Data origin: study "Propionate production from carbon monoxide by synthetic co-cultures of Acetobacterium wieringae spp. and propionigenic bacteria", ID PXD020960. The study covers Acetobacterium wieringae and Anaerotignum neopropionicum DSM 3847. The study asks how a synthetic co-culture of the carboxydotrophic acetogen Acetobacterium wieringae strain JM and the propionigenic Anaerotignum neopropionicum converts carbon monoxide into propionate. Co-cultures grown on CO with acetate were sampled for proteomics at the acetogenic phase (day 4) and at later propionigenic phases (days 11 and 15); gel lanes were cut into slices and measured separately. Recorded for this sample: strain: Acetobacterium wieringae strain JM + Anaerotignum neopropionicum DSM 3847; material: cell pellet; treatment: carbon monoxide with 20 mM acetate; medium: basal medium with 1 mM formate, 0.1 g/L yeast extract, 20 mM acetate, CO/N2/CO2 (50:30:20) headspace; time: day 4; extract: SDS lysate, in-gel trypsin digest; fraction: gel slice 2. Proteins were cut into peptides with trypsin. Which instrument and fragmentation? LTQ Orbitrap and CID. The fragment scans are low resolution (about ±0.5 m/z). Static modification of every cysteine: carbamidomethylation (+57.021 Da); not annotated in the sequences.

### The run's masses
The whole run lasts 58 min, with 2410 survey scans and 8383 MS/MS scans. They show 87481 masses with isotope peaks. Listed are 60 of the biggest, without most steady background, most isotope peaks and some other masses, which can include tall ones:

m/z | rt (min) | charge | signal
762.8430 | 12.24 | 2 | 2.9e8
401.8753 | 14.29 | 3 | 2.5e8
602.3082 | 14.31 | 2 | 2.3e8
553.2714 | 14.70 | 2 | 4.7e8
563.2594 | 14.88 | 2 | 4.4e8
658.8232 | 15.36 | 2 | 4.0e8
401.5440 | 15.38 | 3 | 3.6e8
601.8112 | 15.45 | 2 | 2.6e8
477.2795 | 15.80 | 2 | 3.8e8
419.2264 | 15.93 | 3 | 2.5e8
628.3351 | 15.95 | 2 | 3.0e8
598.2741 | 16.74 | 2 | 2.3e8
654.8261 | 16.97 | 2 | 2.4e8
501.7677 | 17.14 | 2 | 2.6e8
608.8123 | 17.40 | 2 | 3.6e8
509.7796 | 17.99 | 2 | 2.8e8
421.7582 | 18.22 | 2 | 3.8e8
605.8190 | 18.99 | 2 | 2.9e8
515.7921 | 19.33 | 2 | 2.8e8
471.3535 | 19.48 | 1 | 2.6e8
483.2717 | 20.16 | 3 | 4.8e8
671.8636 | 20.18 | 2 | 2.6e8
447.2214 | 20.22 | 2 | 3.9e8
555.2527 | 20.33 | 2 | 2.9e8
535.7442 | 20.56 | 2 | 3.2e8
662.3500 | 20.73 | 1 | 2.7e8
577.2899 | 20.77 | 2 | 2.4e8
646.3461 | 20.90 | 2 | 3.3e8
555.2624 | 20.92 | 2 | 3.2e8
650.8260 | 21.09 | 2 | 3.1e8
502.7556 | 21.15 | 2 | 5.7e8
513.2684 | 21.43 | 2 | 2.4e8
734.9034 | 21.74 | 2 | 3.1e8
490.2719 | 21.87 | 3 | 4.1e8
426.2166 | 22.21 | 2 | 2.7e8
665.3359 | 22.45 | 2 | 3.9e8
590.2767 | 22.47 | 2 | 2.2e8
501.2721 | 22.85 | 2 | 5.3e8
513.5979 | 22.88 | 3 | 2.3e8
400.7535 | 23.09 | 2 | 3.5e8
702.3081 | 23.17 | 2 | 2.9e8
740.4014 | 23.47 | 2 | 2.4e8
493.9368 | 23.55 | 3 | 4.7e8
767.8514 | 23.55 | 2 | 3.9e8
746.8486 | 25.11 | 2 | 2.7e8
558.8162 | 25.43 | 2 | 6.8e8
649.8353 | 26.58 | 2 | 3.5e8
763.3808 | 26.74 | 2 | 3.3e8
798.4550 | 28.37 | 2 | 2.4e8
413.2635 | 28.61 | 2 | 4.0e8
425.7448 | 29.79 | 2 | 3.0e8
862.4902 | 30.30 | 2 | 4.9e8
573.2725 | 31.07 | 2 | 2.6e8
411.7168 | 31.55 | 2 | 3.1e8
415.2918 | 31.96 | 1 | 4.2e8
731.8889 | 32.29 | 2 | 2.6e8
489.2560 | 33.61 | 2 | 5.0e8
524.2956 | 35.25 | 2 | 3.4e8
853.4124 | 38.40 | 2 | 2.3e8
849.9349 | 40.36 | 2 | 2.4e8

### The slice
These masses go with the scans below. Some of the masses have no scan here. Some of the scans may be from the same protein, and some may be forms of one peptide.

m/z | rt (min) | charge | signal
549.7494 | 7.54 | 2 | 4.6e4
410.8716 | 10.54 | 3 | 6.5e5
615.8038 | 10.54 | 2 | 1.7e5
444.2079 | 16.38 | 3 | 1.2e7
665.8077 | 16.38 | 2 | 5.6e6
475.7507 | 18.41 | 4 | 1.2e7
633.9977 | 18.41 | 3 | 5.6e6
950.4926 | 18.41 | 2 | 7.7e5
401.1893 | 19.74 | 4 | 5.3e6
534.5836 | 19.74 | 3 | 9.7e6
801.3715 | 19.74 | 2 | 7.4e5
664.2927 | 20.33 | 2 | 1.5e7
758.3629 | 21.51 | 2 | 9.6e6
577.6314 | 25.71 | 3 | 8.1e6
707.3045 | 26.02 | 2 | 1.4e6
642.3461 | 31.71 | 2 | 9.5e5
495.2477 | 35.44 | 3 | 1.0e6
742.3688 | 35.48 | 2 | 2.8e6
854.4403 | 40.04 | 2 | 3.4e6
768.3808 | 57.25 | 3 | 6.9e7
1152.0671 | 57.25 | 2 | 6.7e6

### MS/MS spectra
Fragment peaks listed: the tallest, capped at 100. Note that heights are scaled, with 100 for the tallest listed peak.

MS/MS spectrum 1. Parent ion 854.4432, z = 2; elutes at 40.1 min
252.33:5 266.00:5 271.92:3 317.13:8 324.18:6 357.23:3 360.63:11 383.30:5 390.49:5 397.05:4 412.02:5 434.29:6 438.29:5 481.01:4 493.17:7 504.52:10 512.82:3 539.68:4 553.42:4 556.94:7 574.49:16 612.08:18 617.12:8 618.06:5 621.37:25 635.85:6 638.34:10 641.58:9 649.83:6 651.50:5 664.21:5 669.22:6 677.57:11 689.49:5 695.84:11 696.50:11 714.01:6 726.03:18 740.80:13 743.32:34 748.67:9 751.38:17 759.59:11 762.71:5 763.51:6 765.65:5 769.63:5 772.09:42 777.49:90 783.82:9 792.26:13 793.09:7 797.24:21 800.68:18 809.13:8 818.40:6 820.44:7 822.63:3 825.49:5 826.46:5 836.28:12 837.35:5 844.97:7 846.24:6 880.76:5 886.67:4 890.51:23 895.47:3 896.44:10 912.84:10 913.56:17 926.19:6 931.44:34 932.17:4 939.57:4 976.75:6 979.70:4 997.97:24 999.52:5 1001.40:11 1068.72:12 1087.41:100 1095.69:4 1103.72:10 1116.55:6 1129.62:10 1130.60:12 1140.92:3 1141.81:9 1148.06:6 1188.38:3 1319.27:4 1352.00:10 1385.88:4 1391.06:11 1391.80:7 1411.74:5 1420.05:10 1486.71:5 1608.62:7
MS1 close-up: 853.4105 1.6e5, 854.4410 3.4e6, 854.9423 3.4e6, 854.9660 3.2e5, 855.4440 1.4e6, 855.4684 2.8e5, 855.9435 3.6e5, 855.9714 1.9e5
Peptide call: NLEFGGSLIRPEATGF
Match probability: 0.99
Lower-ranked matches: none found
Source protein: Glutamate dehydrogenase (gdh, A0A136WBS5, Anaerotignum neopropionicum)
Fragment annotation: 324.18 [y3] | 357.23 [b3] | 504.52 [b4] | 574.49 [y11(2+)] | 621.37 [y6] | 740.80 [y14(2+)] | 743.32 [b14(2+)] | 772.09 [b15(2+)] | 777.49 [y7] | 818.40 [b8] | 890.51 [y8] | 913.56 [b9-H2O] | 931.44 [b9] | 1087.41 [b10] | 1129.62 [y11-H2O] | 1130.60 [y11-NH3]

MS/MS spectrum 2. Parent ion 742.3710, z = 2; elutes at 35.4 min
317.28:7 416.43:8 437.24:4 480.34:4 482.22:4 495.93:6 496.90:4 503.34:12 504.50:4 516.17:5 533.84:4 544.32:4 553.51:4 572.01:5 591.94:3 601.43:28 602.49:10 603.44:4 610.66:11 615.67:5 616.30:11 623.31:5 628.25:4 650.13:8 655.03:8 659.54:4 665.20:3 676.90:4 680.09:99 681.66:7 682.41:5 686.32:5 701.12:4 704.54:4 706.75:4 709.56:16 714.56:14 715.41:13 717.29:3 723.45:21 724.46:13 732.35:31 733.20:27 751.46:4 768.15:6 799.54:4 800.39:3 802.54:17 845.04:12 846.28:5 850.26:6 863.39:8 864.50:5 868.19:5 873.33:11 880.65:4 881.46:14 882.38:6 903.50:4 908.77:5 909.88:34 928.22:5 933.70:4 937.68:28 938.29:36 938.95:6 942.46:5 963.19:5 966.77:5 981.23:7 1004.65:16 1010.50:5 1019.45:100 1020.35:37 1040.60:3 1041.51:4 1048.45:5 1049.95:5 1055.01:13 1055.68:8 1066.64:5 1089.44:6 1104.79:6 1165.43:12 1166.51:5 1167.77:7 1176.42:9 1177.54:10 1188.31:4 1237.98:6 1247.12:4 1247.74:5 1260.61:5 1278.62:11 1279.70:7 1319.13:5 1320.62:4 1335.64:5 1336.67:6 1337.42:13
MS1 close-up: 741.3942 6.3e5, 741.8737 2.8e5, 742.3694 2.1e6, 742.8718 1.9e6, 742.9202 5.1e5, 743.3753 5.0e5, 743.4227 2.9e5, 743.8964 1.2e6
Peptide call: MNAYMASVIEQVK
Match probability: 0.90
Lower-ranked matches: none found
Source protein: Glutamate dehydrogenase (gdh, A0A136WBS5, Anaerotignum neopropionicum)
Fragment annotation: 317.28 [b3] | 480.34 [b4] | 503.34 [y4] | 504.50 [y4 13C] | 616.30 [y5] | 665.20 [b6-NH3] | 682.41 [b6] | 802.54 [y7] | 873.33 [y8] | 1004.65 [y9] | 1167.77 [y10] | 1320.62 [b12-NH3] | 1335.64 [y12-NH3] | 1337.42 [b12]

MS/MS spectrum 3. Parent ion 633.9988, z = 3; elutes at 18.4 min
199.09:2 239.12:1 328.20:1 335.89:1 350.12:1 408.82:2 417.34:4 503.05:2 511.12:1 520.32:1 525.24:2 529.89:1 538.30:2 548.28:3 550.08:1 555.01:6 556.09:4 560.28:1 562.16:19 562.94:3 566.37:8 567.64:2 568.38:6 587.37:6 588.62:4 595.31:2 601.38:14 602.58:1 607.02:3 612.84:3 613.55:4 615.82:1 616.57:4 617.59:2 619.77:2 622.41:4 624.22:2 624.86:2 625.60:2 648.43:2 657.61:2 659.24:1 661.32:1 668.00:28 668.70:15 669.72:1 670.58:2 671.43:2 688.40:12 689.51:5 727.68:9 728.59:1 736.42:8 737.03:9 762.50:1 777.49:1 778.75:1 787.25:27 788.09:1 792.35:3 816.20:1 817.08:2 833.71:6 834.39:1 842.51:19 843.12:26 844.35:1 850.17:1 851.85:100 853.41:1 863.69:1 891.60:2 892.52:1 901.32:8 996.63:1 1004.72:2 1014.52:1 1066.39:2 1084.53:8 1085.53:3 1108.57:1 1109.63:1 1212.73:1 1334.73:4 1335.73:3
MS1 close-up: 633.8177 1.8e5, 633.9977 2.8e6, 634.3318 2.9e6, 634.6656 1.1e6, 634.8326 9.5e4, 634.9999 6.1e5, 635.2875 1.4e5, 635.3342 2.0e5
Peptide call: VVETHPEYEKTGLLER
Match probability: 0.99
Lower-ranked matches: none found
Source protein: Glutamate dehydrogenase (gdh, A0A136WBS5, Anaerotignum neopropionicum)
Fragment annotation: 199.09 [b2] | 417.34 [y3] | 538.30 [a5] | 548.28 [b5-H2O] | 555.01 [y9(2+)] | 562.16 [y14-H2O(3+)] | 566.37 [b5] | 587.37 [y5] | 601.38 [y15(3+)] | 607.02 [b10(2+)] | 657.61 [b11(2+)] | 668.00 [y11(2+)] | 688.40 [y6] | 689.51 [y6 13C] | 727.68 [y12-H2O(2+)] | 736.42 [y12(2+)] | 787.25 [y13(2+)] | 792.35 [b7] | 842.51 [y14-H2O(2+)] | 851.85 [y14(2+)] | 1084.53 [b9] | 1085.53 [b9 13C] | 1334.73 [y11] | 1335.73 [y11 13C]

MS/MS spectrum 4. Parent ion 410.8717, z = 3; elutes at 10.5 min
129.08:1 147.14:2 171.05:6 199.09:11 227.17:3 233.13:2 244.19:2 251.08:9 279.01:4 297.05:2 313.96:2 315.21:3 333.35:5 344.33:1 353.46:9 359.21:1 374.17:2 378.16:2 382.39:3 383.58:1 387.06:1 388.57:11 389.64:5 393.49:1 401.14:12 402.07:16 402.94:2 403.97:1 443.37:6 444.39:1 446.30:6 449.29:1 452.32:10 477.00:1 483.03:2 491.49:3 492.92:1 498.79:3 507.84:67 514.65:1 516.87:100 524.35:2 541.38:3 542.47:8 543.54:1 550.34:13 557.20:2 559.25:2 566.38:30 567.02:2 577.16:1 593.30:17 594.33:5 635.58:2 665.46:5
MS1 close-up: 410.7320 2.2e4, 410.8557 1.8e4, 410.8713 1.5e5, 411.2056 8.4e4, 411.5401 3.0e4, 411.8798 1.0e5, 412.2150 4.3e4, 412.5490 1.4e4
Relative to scan 3, the neutral mass is about 669.38 Da lighter. The peaks in common include that scan's b2. Moved by the same mass, divided by the ion's charge: scan 3's y11 to 665.46 (y5 here), y11(2+) to 333.35 (y5(2+) here), y12(2+) to 402.07 (y6(2+) here), y13(2+) to 452.32 (y7(2+) here), y14(2+) to 516.87 (y8(2+) here).
Peptide call: VVETHPEYEK
Match probability: 0.95
Lower-ranked matches: none found
Source protein: Glutamate dehydrogenase (gdh, A0A136WBS5, Anaerotignum neopropionicum)
Fragment annotation: 199.09 [b2] | 333.35 [y5(2+)] | 402.07 [y6(2+)] | 452.32 [y7(2+)] | 507.84 [y8-H2O(2+)] | 516.87 [y8(2+)] | 550.34 [y4-H2O] | 566.38 [b5 or y9(2+)] | 665.46 [y5]

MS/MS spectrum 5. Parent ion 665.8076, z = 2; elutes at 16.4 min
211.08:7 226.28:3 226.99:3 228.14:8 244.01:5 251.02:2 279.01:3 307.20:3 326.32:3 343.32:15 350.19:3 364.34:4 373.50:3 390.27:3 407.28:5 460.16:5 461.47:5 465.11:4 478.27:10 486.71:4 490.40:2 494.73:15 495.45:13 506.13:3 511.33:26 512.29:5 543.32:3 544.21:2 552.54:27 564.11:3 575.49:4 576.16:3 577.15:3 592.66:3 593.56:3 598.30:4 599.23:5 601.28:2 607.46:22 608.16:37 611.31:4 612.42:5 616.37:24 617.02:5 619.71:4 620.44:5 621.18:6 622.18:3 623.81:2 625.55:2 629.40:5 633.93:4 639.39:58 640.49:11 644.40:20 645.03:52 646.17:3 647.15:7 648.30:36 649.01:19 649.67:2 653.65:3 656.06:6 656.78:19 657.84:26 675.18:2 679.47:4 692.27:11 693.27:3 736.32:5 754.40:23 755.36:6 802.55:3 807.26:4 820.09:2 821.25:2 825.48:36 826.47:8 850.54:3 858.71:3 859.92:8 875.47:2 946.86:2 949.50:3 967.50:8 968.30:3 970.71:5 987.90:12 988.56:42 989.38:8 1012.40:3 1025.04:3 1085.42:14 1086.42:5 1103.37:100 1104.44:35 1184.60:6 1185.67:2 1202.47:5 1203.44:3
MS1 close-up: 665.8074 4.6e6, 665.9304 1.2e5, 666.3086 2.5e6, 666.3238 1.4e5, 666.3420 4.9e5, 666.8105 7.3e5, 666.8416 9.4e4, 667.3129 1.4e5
Peptide call: VQDYADKFGCK
Match probability: 0.99
Lower-ranked matches: none found
Source protein: Glutamate dehydrogenase (gdh, A0A136WBS5, Anaerotignum neopropionicum)
Fragment annotation: 211.08 [b2-NH3] | 228.14 [b2] | 307.20 [y2] | 343.32 [b3] | 364.34 [y3] | 478.27 [a4] | 494.73 [y8(2+)] | 511.33 [y4] | 512.29 [y4 13C] | 552.54 [y9(2+)] | 607.46 [y10-H2O(2+)] | 616.37 [y10(2+)] | 639.39 [y5] | 640.49 [y5 13C] | 656.78 [parent-H2O(2+)] | 692.27 [b6] | 693.27 [b6 13C] | 754.40 [y6] | 755.36 [y6 13C] | 825.48 [y7] | 826.47 [y7 13C] | 949.50 [b8-H2O] | 967.50 [b8] | 968.30 [b8 13C] | 988.56 [y8] | 989.38 [y8 13C] | 1103.37 [y9] | 1104.44 [y9 13C] | 1184.60 [b10] | 1185.67 [b10 13C]

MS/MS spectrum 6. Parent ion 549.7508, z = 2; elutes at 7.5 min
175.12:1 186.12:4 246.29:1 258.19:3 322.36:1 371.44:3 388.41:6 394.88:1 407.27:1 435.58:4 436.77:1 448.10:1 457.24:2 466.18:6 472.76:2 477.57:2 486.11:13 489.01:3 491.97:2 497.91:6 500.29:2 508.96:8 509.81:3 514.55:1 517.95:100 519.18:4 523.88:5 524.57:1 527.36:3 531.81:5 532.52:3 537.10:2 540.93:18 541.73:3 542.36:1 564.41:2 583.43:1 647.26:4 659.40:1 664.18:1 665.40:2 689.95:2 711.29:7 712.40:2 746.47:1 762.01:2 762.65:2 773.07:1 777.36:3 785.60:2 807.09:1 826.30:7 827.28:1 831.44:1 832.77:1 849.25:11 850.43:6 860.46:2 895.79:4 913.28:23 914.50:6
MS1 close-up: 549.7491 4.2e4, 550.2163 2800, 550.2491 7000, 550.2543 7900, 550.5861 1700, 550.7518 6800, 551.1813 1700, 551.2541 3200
Peptide call: GKSDM[Oxidation]EIM[Oxidation]R
Match probability: 0.99
Lower-ranked matches: none found
Source protein: Glutamate dehydrogenase (gdh, A0A136WBS5, Anaerotignum neopropionicum)
Fragment annotation: 186.12 [b2] | 540.93 [parent-H2O(2+)] | 647.26 [b6-NH3] | 711.29 [y5] | 712.40 [y5 13C] | 777.36 [b7] | 826.30 [y6] | 827.28 [y6 13C] | 913.28 [y7]

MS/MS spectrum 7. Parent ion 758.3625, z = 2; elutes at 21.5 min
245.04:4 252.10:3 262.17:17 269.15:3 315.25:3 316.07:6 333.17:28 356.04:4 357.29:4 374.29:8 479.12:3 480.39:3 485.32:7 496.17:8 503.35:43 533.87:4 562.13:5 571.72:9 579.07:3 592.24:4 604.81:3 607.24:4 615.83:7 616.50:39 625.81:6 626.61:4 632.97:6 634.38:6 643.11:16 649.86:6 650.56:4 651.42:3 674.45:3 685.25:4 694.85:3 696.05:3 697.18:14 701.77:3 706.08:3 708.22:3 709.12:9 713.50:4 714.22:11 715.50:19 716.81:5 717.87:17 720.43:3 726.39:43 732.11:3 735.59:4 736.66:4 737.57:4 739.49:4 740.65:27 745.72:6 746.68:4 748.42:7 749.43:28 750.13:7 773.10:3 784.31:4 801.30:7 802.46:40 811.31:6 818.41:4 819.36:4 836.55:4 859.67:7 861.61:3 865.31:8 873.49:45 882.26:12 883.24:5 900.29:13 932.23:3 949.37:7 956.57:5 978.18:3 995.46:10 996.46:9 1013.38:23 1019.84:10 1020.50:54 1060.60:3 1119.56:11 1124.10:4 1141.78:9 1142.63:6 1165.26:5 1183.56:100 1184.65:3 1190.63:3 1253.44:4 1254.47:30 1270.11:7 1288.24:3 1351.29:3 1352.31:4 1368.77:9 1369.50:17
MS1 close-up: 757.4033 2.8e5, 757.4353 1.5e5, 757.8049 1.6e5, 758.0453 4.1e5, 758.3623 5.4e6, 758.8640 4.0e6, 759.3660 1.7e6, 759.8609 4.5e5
Against scan 2, the neutral mass is about 31.98 Da heavier. Shared peaks include that scan's y4, y5, y7 and y8. Moved by the same mass: scan 2's b6 to 714.22, b12 to 1369.50.
Peptide call: M[Oxidation]NAYM[Oxidation]ASVIEQVK
Match probability: 0.99
Lower-ranked matches: none found
Source protein: Glutamate dehydrogenase (gdh, A0A136WBS5, Anaerotignum neopropionicum)
Fragment annotation: 245.04 [b2-NH3] | 262.17 [b2] | 316.07 [b3-NH3] | 333.17 [b3] | 374.29 [y3] | 479.12 [b4-NH3] | 485.32 [y4-H2O] | 496.17 [b4] | 503.35 [y4] | 616.50 [y5] | 643.11 [b5] | 697.18 [b6-NH3] | 714.22 [b6] | 715.50 [y6] | 749.43 [parent-H2O(2+)] | 801.30 [b7] | 802.46 [y7] | 873.49 [y8] | 882.26 [b8-H2O] | 900.29 [b8] | 995.46 [b9-H2O] | 1013.38 [b9] | 1020.50 [y9] | 1183.56 [y10] | 1184.65 [y10 13C] | 1253.44 [b11-NH3] | 1254.47 [y11] | 1368.77 [y12] | 1369.50 [b12]

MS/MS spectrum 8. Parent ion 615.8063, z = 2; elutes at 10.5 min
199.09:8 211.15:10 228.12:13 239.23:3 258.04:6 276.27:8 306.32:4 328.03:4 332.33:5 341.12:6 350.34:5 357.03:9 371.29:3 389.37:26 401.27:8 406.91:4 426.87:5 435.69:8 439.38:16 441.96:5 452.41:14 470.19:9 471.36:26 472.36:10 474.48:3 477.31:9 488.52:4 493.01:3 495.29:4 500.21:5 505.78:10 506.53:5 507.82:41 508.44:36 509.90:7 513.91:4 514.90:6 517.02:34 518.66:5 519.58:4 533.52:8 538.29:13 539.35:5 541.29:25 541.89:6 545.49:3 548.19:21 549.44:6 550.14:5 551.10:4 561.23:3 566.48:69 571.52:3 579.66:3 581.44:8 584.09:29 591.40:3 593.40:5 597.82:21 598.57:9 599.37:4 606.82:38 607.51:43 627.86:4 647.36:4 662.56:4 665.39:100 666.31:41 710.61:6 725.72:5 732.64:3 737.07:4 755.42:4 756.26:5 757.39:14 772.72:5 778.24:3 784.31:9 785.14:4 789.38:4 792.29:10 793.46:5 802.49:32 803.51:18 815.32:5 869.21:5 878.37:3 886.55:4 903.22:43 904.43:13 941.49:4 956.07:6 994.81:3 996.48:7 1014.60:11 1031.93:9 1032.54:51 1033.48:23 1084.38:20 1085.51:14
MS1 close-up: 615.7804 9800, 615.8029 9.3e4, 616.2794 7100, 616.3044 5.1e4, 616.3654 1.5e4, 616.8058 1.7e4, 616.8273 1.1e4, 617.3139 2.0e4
Same neutral mass as scan 4, at another charge and at about the same time. Recurring here: that scan's b2, y5, y7(2+) and y8(2+).
Peptide call: VVETHPEYEK
Match probability: 0.99
Lower-ranked matches: none found
Source protein: Glutamate dehydrogenase (gdh, A0A136WBS5, Anaerotignum neopropionicum)
Fragment annotation: 199.09 [b2] | 276.27 [y2] | 401.27 [a4] | 439.38 [y3] | 452.41 [y7(2+)] | 517.02 [y8(2+)] | 566.48 [b5 or y9(2+)] | 606.82 [parent-H2O(2+)] | 647.36 [y5-H2O] | 665.39 [y5] | 666.31 [y5 13C] | 792.29 [b7] | 793.46 [b7 13C] | 802.49 [y6] | 803.51 [y6 13C] | 886.55 [y7-NH3] | 903.22 [y7] | 1014.60 [y8-H2O] | 1032.54 [y8] | 1033.48 [y8 13C] | 1084.38 [b9] | 1085.51 [b9 13C]

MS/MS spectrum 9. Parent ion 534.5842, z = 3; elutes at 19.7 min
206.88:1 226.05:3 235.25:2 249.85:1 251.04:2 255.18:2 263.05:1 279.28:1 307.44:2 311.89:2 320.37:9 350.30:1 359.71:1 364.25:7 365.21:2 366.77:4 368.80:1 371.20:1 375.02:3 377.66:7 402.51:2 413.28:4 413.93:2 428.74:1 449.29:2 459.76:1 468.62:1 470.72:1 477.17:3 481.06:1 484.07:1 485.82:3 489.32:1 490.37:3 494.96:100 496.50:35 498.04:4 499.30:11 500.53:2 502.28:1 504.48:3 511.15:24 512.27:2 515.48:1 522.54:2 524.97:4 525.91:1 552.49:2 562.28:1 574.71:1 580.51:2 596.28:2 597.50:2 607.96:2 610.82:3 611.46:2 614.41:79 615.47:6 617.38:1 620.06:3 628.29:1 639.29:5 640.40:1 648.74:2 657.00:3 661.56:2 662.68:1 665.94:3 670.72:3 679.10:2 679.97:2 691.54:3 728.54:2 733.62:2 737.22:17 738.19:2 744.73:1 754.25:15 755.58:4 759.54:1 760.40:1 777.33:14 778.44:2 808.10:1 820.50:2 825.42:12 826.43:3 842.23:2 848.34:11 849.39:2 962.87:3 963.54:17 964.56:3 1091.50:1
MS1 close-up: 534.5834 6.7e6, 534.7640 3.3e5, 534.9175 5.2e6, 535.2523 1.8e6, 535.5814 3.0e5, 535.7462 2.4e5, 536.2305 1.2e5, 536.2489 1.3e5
Relative to scan 5, this peptide measures about 271.13 Da heavier. Recurring here: that scan's y3, y4, y5, y6, y7 and y8(2+). Shifted by that mass: that scan's b2 to 499.30 (b4 here), b3 to 614.41 (b5 here), b6 to 963.54 (b8 here).
Peptide call: DRVQDYADKFGCK
Match probability: 0.99
Lower-ranked matches: none found
Source protein: Glutamate dehydrogenase (gdh, A0A136WBS5, Anaerotignum neopropionicum)
Fragment annotation: 320.37 [y5(2+)] | 364.25 [y3] | 365.21 [y3 13C] | 377.66 [y6(2+)] | 413.28 [y7(2+)] | 494.96 [y8(2+)] | 496.50 [y12(3+)] | 499.30 [b4] | 511.15 [y4] | 512.27 [y4 13C] | 614.41 [b5] | 615.47 [b5 13C] | 620.06 [b10(2+)] | 639.29 [y5] | 640.40 [y5 13C] | 665.94 [y11(2+)] | 728.54 [b12(2+)] | 737.22 [y6-NH3] | 738.19 [y6-NH3 13C] | 754.25 [y6] | 777.33 [b6] | 778.44 [b6 13C] | 825.42 [y7] | 826.43 [y7 13C] | 848.34 [b7] | 849.39 [b7 13C] | 963.54 [b8] | 964.56 [b8 13C]

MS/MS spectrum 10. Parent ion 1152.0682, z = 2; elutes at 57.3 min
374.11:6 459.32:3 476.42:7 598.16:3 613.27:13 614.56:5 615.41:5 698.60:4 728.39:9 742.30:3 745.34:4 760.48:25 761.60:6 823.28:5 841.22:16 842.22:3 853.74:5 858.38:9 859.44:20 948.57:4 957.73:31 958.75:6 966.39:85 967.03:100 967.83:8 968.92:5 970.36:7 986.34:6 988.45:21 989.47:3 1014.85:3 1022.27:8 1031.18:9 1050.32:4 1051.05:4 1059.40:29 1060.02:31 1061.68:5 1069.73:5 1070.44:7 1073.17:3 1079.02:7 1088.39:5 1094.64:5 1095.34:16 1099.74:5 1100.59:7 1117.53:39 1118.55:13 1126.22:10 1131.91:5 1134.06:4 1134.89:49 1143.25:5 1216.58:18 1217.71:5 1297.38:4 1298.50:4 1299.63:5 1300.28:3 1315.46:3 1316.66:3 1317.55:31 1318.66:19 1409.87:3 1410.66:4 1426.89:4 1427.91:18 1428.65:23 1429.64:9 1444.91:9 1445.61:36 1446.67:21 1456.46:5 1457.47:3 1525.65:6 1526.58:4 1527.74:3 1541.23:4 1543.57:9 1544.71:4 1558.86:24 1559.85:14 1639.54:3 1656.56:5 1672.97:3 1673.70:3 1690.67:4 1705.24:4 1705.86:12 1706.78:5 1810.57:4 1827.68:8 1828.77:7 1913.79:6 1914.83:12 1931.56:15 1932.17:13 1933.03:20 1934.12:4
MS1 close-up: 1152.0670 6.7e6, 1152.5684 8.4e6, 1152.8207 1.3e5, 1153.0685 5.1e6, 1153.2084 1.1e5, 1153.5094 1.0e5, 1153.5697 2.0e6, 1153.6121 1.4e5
Peptide call: NAGEPEFIQTVEEVFHSIEK
Match probability: 0.99
Lower-ranked matches: none found
Source protein: Glutamate dehydrogenase (gdh, A0A136WBS5, Anaerotignum neopropionicum)
Fragment annotation: 459.32 [y4-NH3] | 476.42 [y4] | 598.16 [b6] | 613.27 [y5] | 728.39 [b7-NH3] | 742.30 [y6-H2O] | 745.34 [b7] | 760.48 [y6] | 761.60 [y6 13C] | 841.22 [b8-NH3] | 842.22 [b8-NH3 13C] | 858.38 [b8] | 859.44 [y7] | 957.73 [y16-H2O(2+) or b17(2+)] | 966.39 [y16(2+)] | 986.34 [b9] | 988.45 [y8] | 989.47 [y8 13C] | 1022.27 [y17-H2O(2+)] | 1031.18 [y17(2+)] | 1060.02 [y18(2+)] | 1070.44 [b10-NH3] | 1095.34 [y19(2+)] | 1100.59 [y9-NH3] | 1117.53 [y9] | 1118.55 [y9 13C] | 1216.58 [y10] | 1217.71 [y10 13C] | 1298.50 [b12-NH3] | 1299.63 [y11-H2O] | 1315.46 [b12] | 1317.55 [y11] | 1318.66 [y11 13C] | 1428.65 [y12-NH3] | 1429.64 [y12-NH3 13C] | 1445.61 [y12] | 1446.67 [y12 13C] | 1525.65 [b14-H2O] | 1543.57 [b14] | 1544.71 [b14 13C] | 1558.86 [y13] | 1559.85 [y13 13C] | 1673.70 [b15-NH3] | 1690.67 [b15] | 1705.86 [y14] | 1706.78 [y14 13C] | 1827.68 [b16] | 1828.77 [b16 13C] | 1913.79 [y16-H2O] | 1914.83 [b17] | 1932.17 [y16]

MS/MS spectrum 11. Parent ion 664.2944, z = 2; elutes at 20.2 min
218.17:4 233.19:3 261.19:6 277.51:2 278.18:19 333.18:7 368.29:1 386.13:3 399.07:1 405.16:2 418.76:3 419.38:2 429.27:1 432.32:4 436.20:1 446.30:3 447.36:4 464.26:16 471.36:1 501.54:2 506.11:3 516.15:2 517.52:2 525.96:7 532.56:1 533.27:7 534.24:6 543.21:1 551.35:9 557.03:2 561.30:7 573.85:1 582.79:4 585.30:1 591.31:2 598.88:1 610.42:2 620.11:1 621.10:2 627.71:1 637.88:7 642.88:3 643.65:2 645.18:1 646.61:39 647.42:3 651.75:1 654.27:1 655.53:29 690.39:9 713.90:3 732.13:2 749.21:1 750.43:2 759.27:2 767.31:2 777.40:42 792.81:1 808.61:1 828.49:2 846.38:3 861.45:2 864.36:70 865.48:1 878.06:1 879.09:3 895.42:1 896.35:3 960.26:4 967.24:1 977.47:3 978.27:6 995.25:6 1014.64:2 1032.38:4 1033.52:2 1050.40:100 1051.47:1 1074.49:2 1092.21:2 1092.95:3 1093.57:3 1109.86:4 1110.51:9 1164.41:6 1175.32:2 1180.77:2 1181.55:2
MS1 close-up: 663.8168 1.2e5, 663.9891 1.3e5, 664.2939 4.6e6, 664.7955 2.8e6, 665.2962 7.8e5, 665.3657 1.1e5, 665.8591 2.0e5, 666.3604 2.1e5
Peptide call: YNWSSEEVDAK
Match probability: 0.99
Lower-ranked matches: none found
Source protein: Glutamate dehydrogenase (gdh, A0A136WBS5, Anaerotignum neopropionicum)
Fragment annotation: 218.17 [y2] | 261.19 [b2-NH3] | 278.18 [b2] | 333.18 [y3] | 432.32 [y4] | 446.30 [b3-H2O] | 447.36 [b3-NH3] | 464.26 [b3] | 525.96 [y9(2+)] | 533.27 [b4-H2O] | 551.35 [b4] | 561.30 [y5] | 582.79 [y10(2+)] | 621.10 [b5-NH3] | 655.53 [parent-H2O(2+)] | 690.39 [y6] | 750.43 [b6-NH3] | 767.31 [b6] | 777.40 [y7] | 846.38 [y8-H2O] | 864.36 [y8] | 865.48 [y8 13C] | 896.35 [b7] | 977.47 [b8-H2O] | 978.27 [b8-NH3] | 995.25 [b8] | 1032.38 [y9-H2O] | 1050.40 [y9] | 1051.47 [y9 13C] | 1093.57 [b9-NH3] | 1110.51 [b9]

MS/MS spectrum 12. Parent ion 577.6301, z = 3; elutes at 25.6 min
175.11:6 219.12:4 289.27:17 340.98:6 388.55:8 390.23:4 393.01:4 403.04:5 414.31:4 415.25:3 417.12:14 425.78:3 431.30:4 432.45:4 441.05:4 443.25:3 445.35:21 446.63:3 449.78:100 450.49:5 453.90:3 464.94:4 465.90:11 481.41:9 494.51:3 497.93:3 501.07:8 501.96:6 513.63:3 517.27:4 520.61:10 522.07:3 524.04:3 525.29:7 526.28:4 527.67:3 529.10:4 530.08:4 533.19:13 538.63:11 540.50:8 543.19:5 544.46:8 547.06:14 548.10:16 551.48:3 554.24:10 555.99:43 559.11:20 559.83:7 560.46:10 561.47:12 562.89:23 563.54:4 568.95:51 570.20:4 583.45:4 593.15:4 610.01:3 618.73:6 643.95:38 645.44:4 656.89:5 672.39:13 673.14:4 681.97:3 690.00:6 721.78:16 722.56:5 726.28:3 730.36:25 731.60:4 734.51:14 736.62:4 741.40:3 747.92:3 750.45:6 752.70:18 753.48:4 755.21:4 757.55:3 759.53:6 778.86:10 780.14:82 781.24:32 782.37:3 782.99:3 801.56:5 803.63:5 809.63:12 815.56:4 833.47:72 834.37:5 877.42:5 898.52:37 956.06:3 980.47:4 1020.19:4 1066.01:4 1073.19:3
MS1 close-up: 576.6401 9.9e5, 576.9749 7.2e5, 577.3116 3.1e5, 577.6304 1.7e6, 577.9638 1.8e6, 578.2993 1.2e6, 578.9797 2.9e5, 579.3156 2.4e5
Peptide call: HIGPDVDVPAGDIGVGGR
Match probability: 0.99
Lower-ranked matches: none found
Source protein: Glutamate dehydrogenase (gdh, A0A136WBS5, Anaerotignum neopropionicum)
Fragment annotation: 175.11 [y1] | 289.27 [y3] | 445.35 [y5] | 449.78 [y10(2+)] | 465.90 [b9(2+)] | 643.95 [b13(2+)] | 672.39 [b14(2+)] | 721.78 [b15(2+)] | 730.36 [y8] | 734.51 [b7] | 750.45 [b16(2+)] | 778.86 [b17(2+)] | 801.56 [y9] | 833.47 [b8] | 834.37 [b8 13C] | 898.52 [y10]

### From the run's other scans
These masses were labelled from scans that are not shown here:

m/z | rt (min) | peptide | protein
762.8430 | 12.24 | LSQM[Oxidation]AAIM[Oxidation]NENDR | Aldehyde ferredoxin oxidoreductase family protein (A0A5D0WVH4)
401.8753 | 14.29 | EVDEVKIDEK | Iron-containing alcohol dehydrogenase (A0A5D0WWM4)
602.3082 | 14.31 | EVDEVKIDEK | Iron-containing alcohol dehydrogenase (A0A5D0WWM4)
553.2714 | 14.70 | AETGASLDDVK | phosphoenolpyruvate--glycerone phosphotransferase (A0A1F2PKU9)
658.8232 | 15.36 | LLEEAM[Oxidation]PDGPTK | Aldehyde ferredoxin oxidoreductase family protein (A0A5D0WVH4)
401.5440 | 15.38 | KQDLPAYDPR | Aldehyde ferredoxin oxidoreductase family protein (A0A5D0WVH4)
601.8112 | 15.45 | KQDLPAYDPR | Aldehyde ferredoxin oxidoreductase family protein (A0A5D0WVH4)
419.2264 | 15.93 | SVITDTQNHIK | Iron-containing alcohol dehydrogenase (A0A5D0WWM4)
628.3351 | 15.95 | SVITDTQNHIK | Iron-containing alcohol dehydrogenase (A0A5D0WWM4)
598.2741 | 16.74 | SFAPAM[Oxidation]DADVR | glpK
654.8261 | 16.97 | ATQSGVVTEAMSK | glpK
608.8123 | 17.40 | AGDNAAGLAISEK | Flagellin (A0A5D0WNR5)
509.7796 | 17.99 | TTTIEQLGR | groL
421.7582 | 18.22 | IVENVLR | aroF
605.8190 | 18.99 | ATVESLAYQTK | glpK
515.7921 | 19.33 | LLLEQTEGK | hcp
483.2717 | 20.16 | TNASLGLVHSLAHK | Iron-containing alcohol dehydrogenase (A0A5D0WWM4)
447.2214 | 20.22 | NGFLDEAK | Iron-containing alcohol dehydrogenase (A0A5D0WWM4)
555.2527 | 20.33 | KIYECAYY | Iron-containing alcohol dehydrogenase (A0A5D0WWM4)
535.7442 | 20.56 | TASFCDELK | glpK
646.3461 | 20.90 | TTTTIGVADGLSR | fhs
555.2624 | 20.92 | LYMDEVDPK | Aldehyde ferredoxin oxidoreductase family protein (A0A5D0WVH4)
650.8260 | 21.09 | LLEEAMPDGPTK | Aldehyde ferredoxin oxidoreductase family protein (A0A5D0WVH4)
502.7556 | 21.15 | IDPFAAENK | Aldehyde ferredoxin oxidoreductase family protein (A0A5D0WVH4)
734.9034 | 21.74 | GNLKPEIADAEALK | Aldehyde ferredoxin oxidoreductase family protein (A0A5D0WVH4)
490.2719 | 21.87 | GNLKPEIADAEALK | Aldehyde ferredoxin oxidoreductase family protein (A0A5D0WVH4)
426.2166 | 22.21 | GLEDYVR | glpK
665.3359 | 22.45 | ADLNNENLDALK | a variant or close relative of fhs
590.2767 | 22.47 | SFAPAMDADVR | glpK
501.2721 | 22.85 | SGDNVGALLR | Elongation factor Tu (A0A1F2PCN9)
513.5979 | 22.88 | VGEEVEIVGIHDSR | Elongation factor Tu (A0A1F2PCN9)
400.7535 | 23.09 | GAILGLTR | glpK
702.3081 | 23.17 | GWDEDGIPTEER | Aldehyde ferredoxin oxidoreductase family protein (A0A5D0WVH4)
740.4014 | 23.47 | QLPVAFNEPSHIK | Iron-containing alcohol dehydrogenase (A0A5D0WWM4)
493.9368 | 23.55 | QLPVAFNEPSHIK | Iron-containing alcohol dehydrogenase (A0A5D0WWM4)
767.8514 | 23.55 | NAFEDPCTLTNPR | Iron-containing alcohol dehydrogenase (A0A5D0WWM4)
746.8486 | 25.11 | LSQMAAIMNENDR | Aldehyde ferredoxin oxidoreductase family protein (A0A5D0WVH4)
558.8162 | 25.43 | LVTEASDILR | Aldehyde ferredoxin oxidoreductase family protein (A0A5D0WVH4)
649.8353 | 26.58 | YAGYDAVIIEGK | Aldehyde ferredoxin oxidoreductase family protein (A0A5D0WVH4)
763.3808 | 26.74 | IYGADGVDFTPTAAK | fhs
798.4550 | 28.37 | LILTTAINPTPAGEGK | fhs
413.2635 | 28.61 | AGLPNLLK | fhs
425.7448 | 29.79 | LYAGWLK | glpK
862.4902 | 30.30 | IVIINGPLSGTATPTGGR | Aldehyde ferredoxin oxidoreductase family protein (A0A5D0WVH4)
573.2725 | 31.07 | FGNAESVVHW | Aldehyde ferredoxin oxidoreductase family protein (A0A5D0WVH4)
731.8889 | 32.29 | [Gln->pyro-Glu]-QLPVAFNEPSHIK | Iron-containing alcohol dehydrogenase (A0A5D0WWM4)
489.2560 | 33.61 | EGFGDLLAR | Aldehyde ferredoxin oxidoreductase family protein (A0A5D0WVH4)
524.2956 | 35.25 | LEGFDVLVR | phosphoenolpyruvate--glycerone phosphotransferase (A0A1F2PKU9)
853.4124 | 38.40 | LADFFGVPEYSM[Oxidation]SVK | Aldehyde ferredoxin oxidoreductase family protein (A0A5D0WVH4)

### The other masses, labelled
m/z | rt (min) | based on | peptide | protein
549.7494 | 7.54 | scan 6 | GKSDM[Oxidation]EIM[Oxidation]R | gdh
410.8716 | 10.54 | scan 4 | VVETHPEYEK | gdh
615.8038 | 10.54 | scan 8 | VVETHPEYEK | gdh
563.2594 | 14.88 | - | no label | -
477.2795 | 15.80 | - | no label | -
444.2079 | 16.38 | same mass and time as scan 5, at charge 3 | VQDYADKFGCK | gdh
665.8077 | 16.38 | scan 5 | VQDYADKFGCK | gdh
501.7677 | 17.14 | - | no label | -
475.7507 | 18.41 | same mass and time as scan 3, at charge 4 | VVETHPEYEKTGLLER | gdh
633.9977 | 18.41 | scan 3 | VVETHPEYEKTGLLER | gdh
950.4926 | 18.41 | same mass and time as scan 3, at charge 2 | VVETHPEYEKTGLLER | gdh
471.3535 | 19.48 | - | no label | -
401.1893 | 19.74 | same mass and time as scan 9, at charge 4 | DRVQDYADKFGCK | gdh
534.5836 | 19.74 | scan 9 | DRVQDYADKFGCK | gdh
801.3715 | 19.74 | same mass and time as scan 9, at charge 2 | DRVQDYADKFGCK | gdh
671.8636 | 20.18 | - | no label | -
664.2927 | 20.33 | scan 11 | YNWSSEEVDAK | gdh
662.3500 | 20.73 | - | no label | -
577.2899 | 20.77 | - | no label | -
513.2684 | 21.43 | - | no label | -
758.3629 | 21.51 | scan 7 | M[Oxidation]NAYM[Oxidation]ASVIEQVK | gdh
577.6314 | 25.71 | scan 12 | HIGPDVDVPAGDIGVGGR | gdh
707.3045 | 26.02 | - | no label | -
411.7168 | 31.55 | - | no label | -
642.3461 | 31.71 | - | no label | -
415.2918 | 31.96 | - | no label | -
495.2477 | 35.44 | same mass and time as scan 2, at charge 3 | MNAYMASVIEQVK | gdh
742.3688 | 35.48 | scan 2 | MNAYMASVIEQVK | gdh
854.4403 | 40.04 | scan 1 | NLEFGGSLIRPEATGF | gdh
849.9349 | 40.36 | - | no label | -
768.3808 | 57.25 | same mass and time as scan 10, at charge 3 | NAGEPEFIQTVEEVFHSIEK | gdh
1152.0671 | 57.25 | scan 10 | NAGEPEFIQTVEEVFHSIEK | gdh

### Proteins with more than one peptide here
- Scans 1, 2, 3, 4, 5, 6, 7, 8, 9, 10, 11 and 12: 10 peptides of Glutamate dehydrogenase (gdh, A0A136WBS5, Anaerotignum neopropionicum). These scans cover residues 1-13, 16-51, 135-143, 155-172, 197-212, 291-303 and 391-401 of its 448 residues.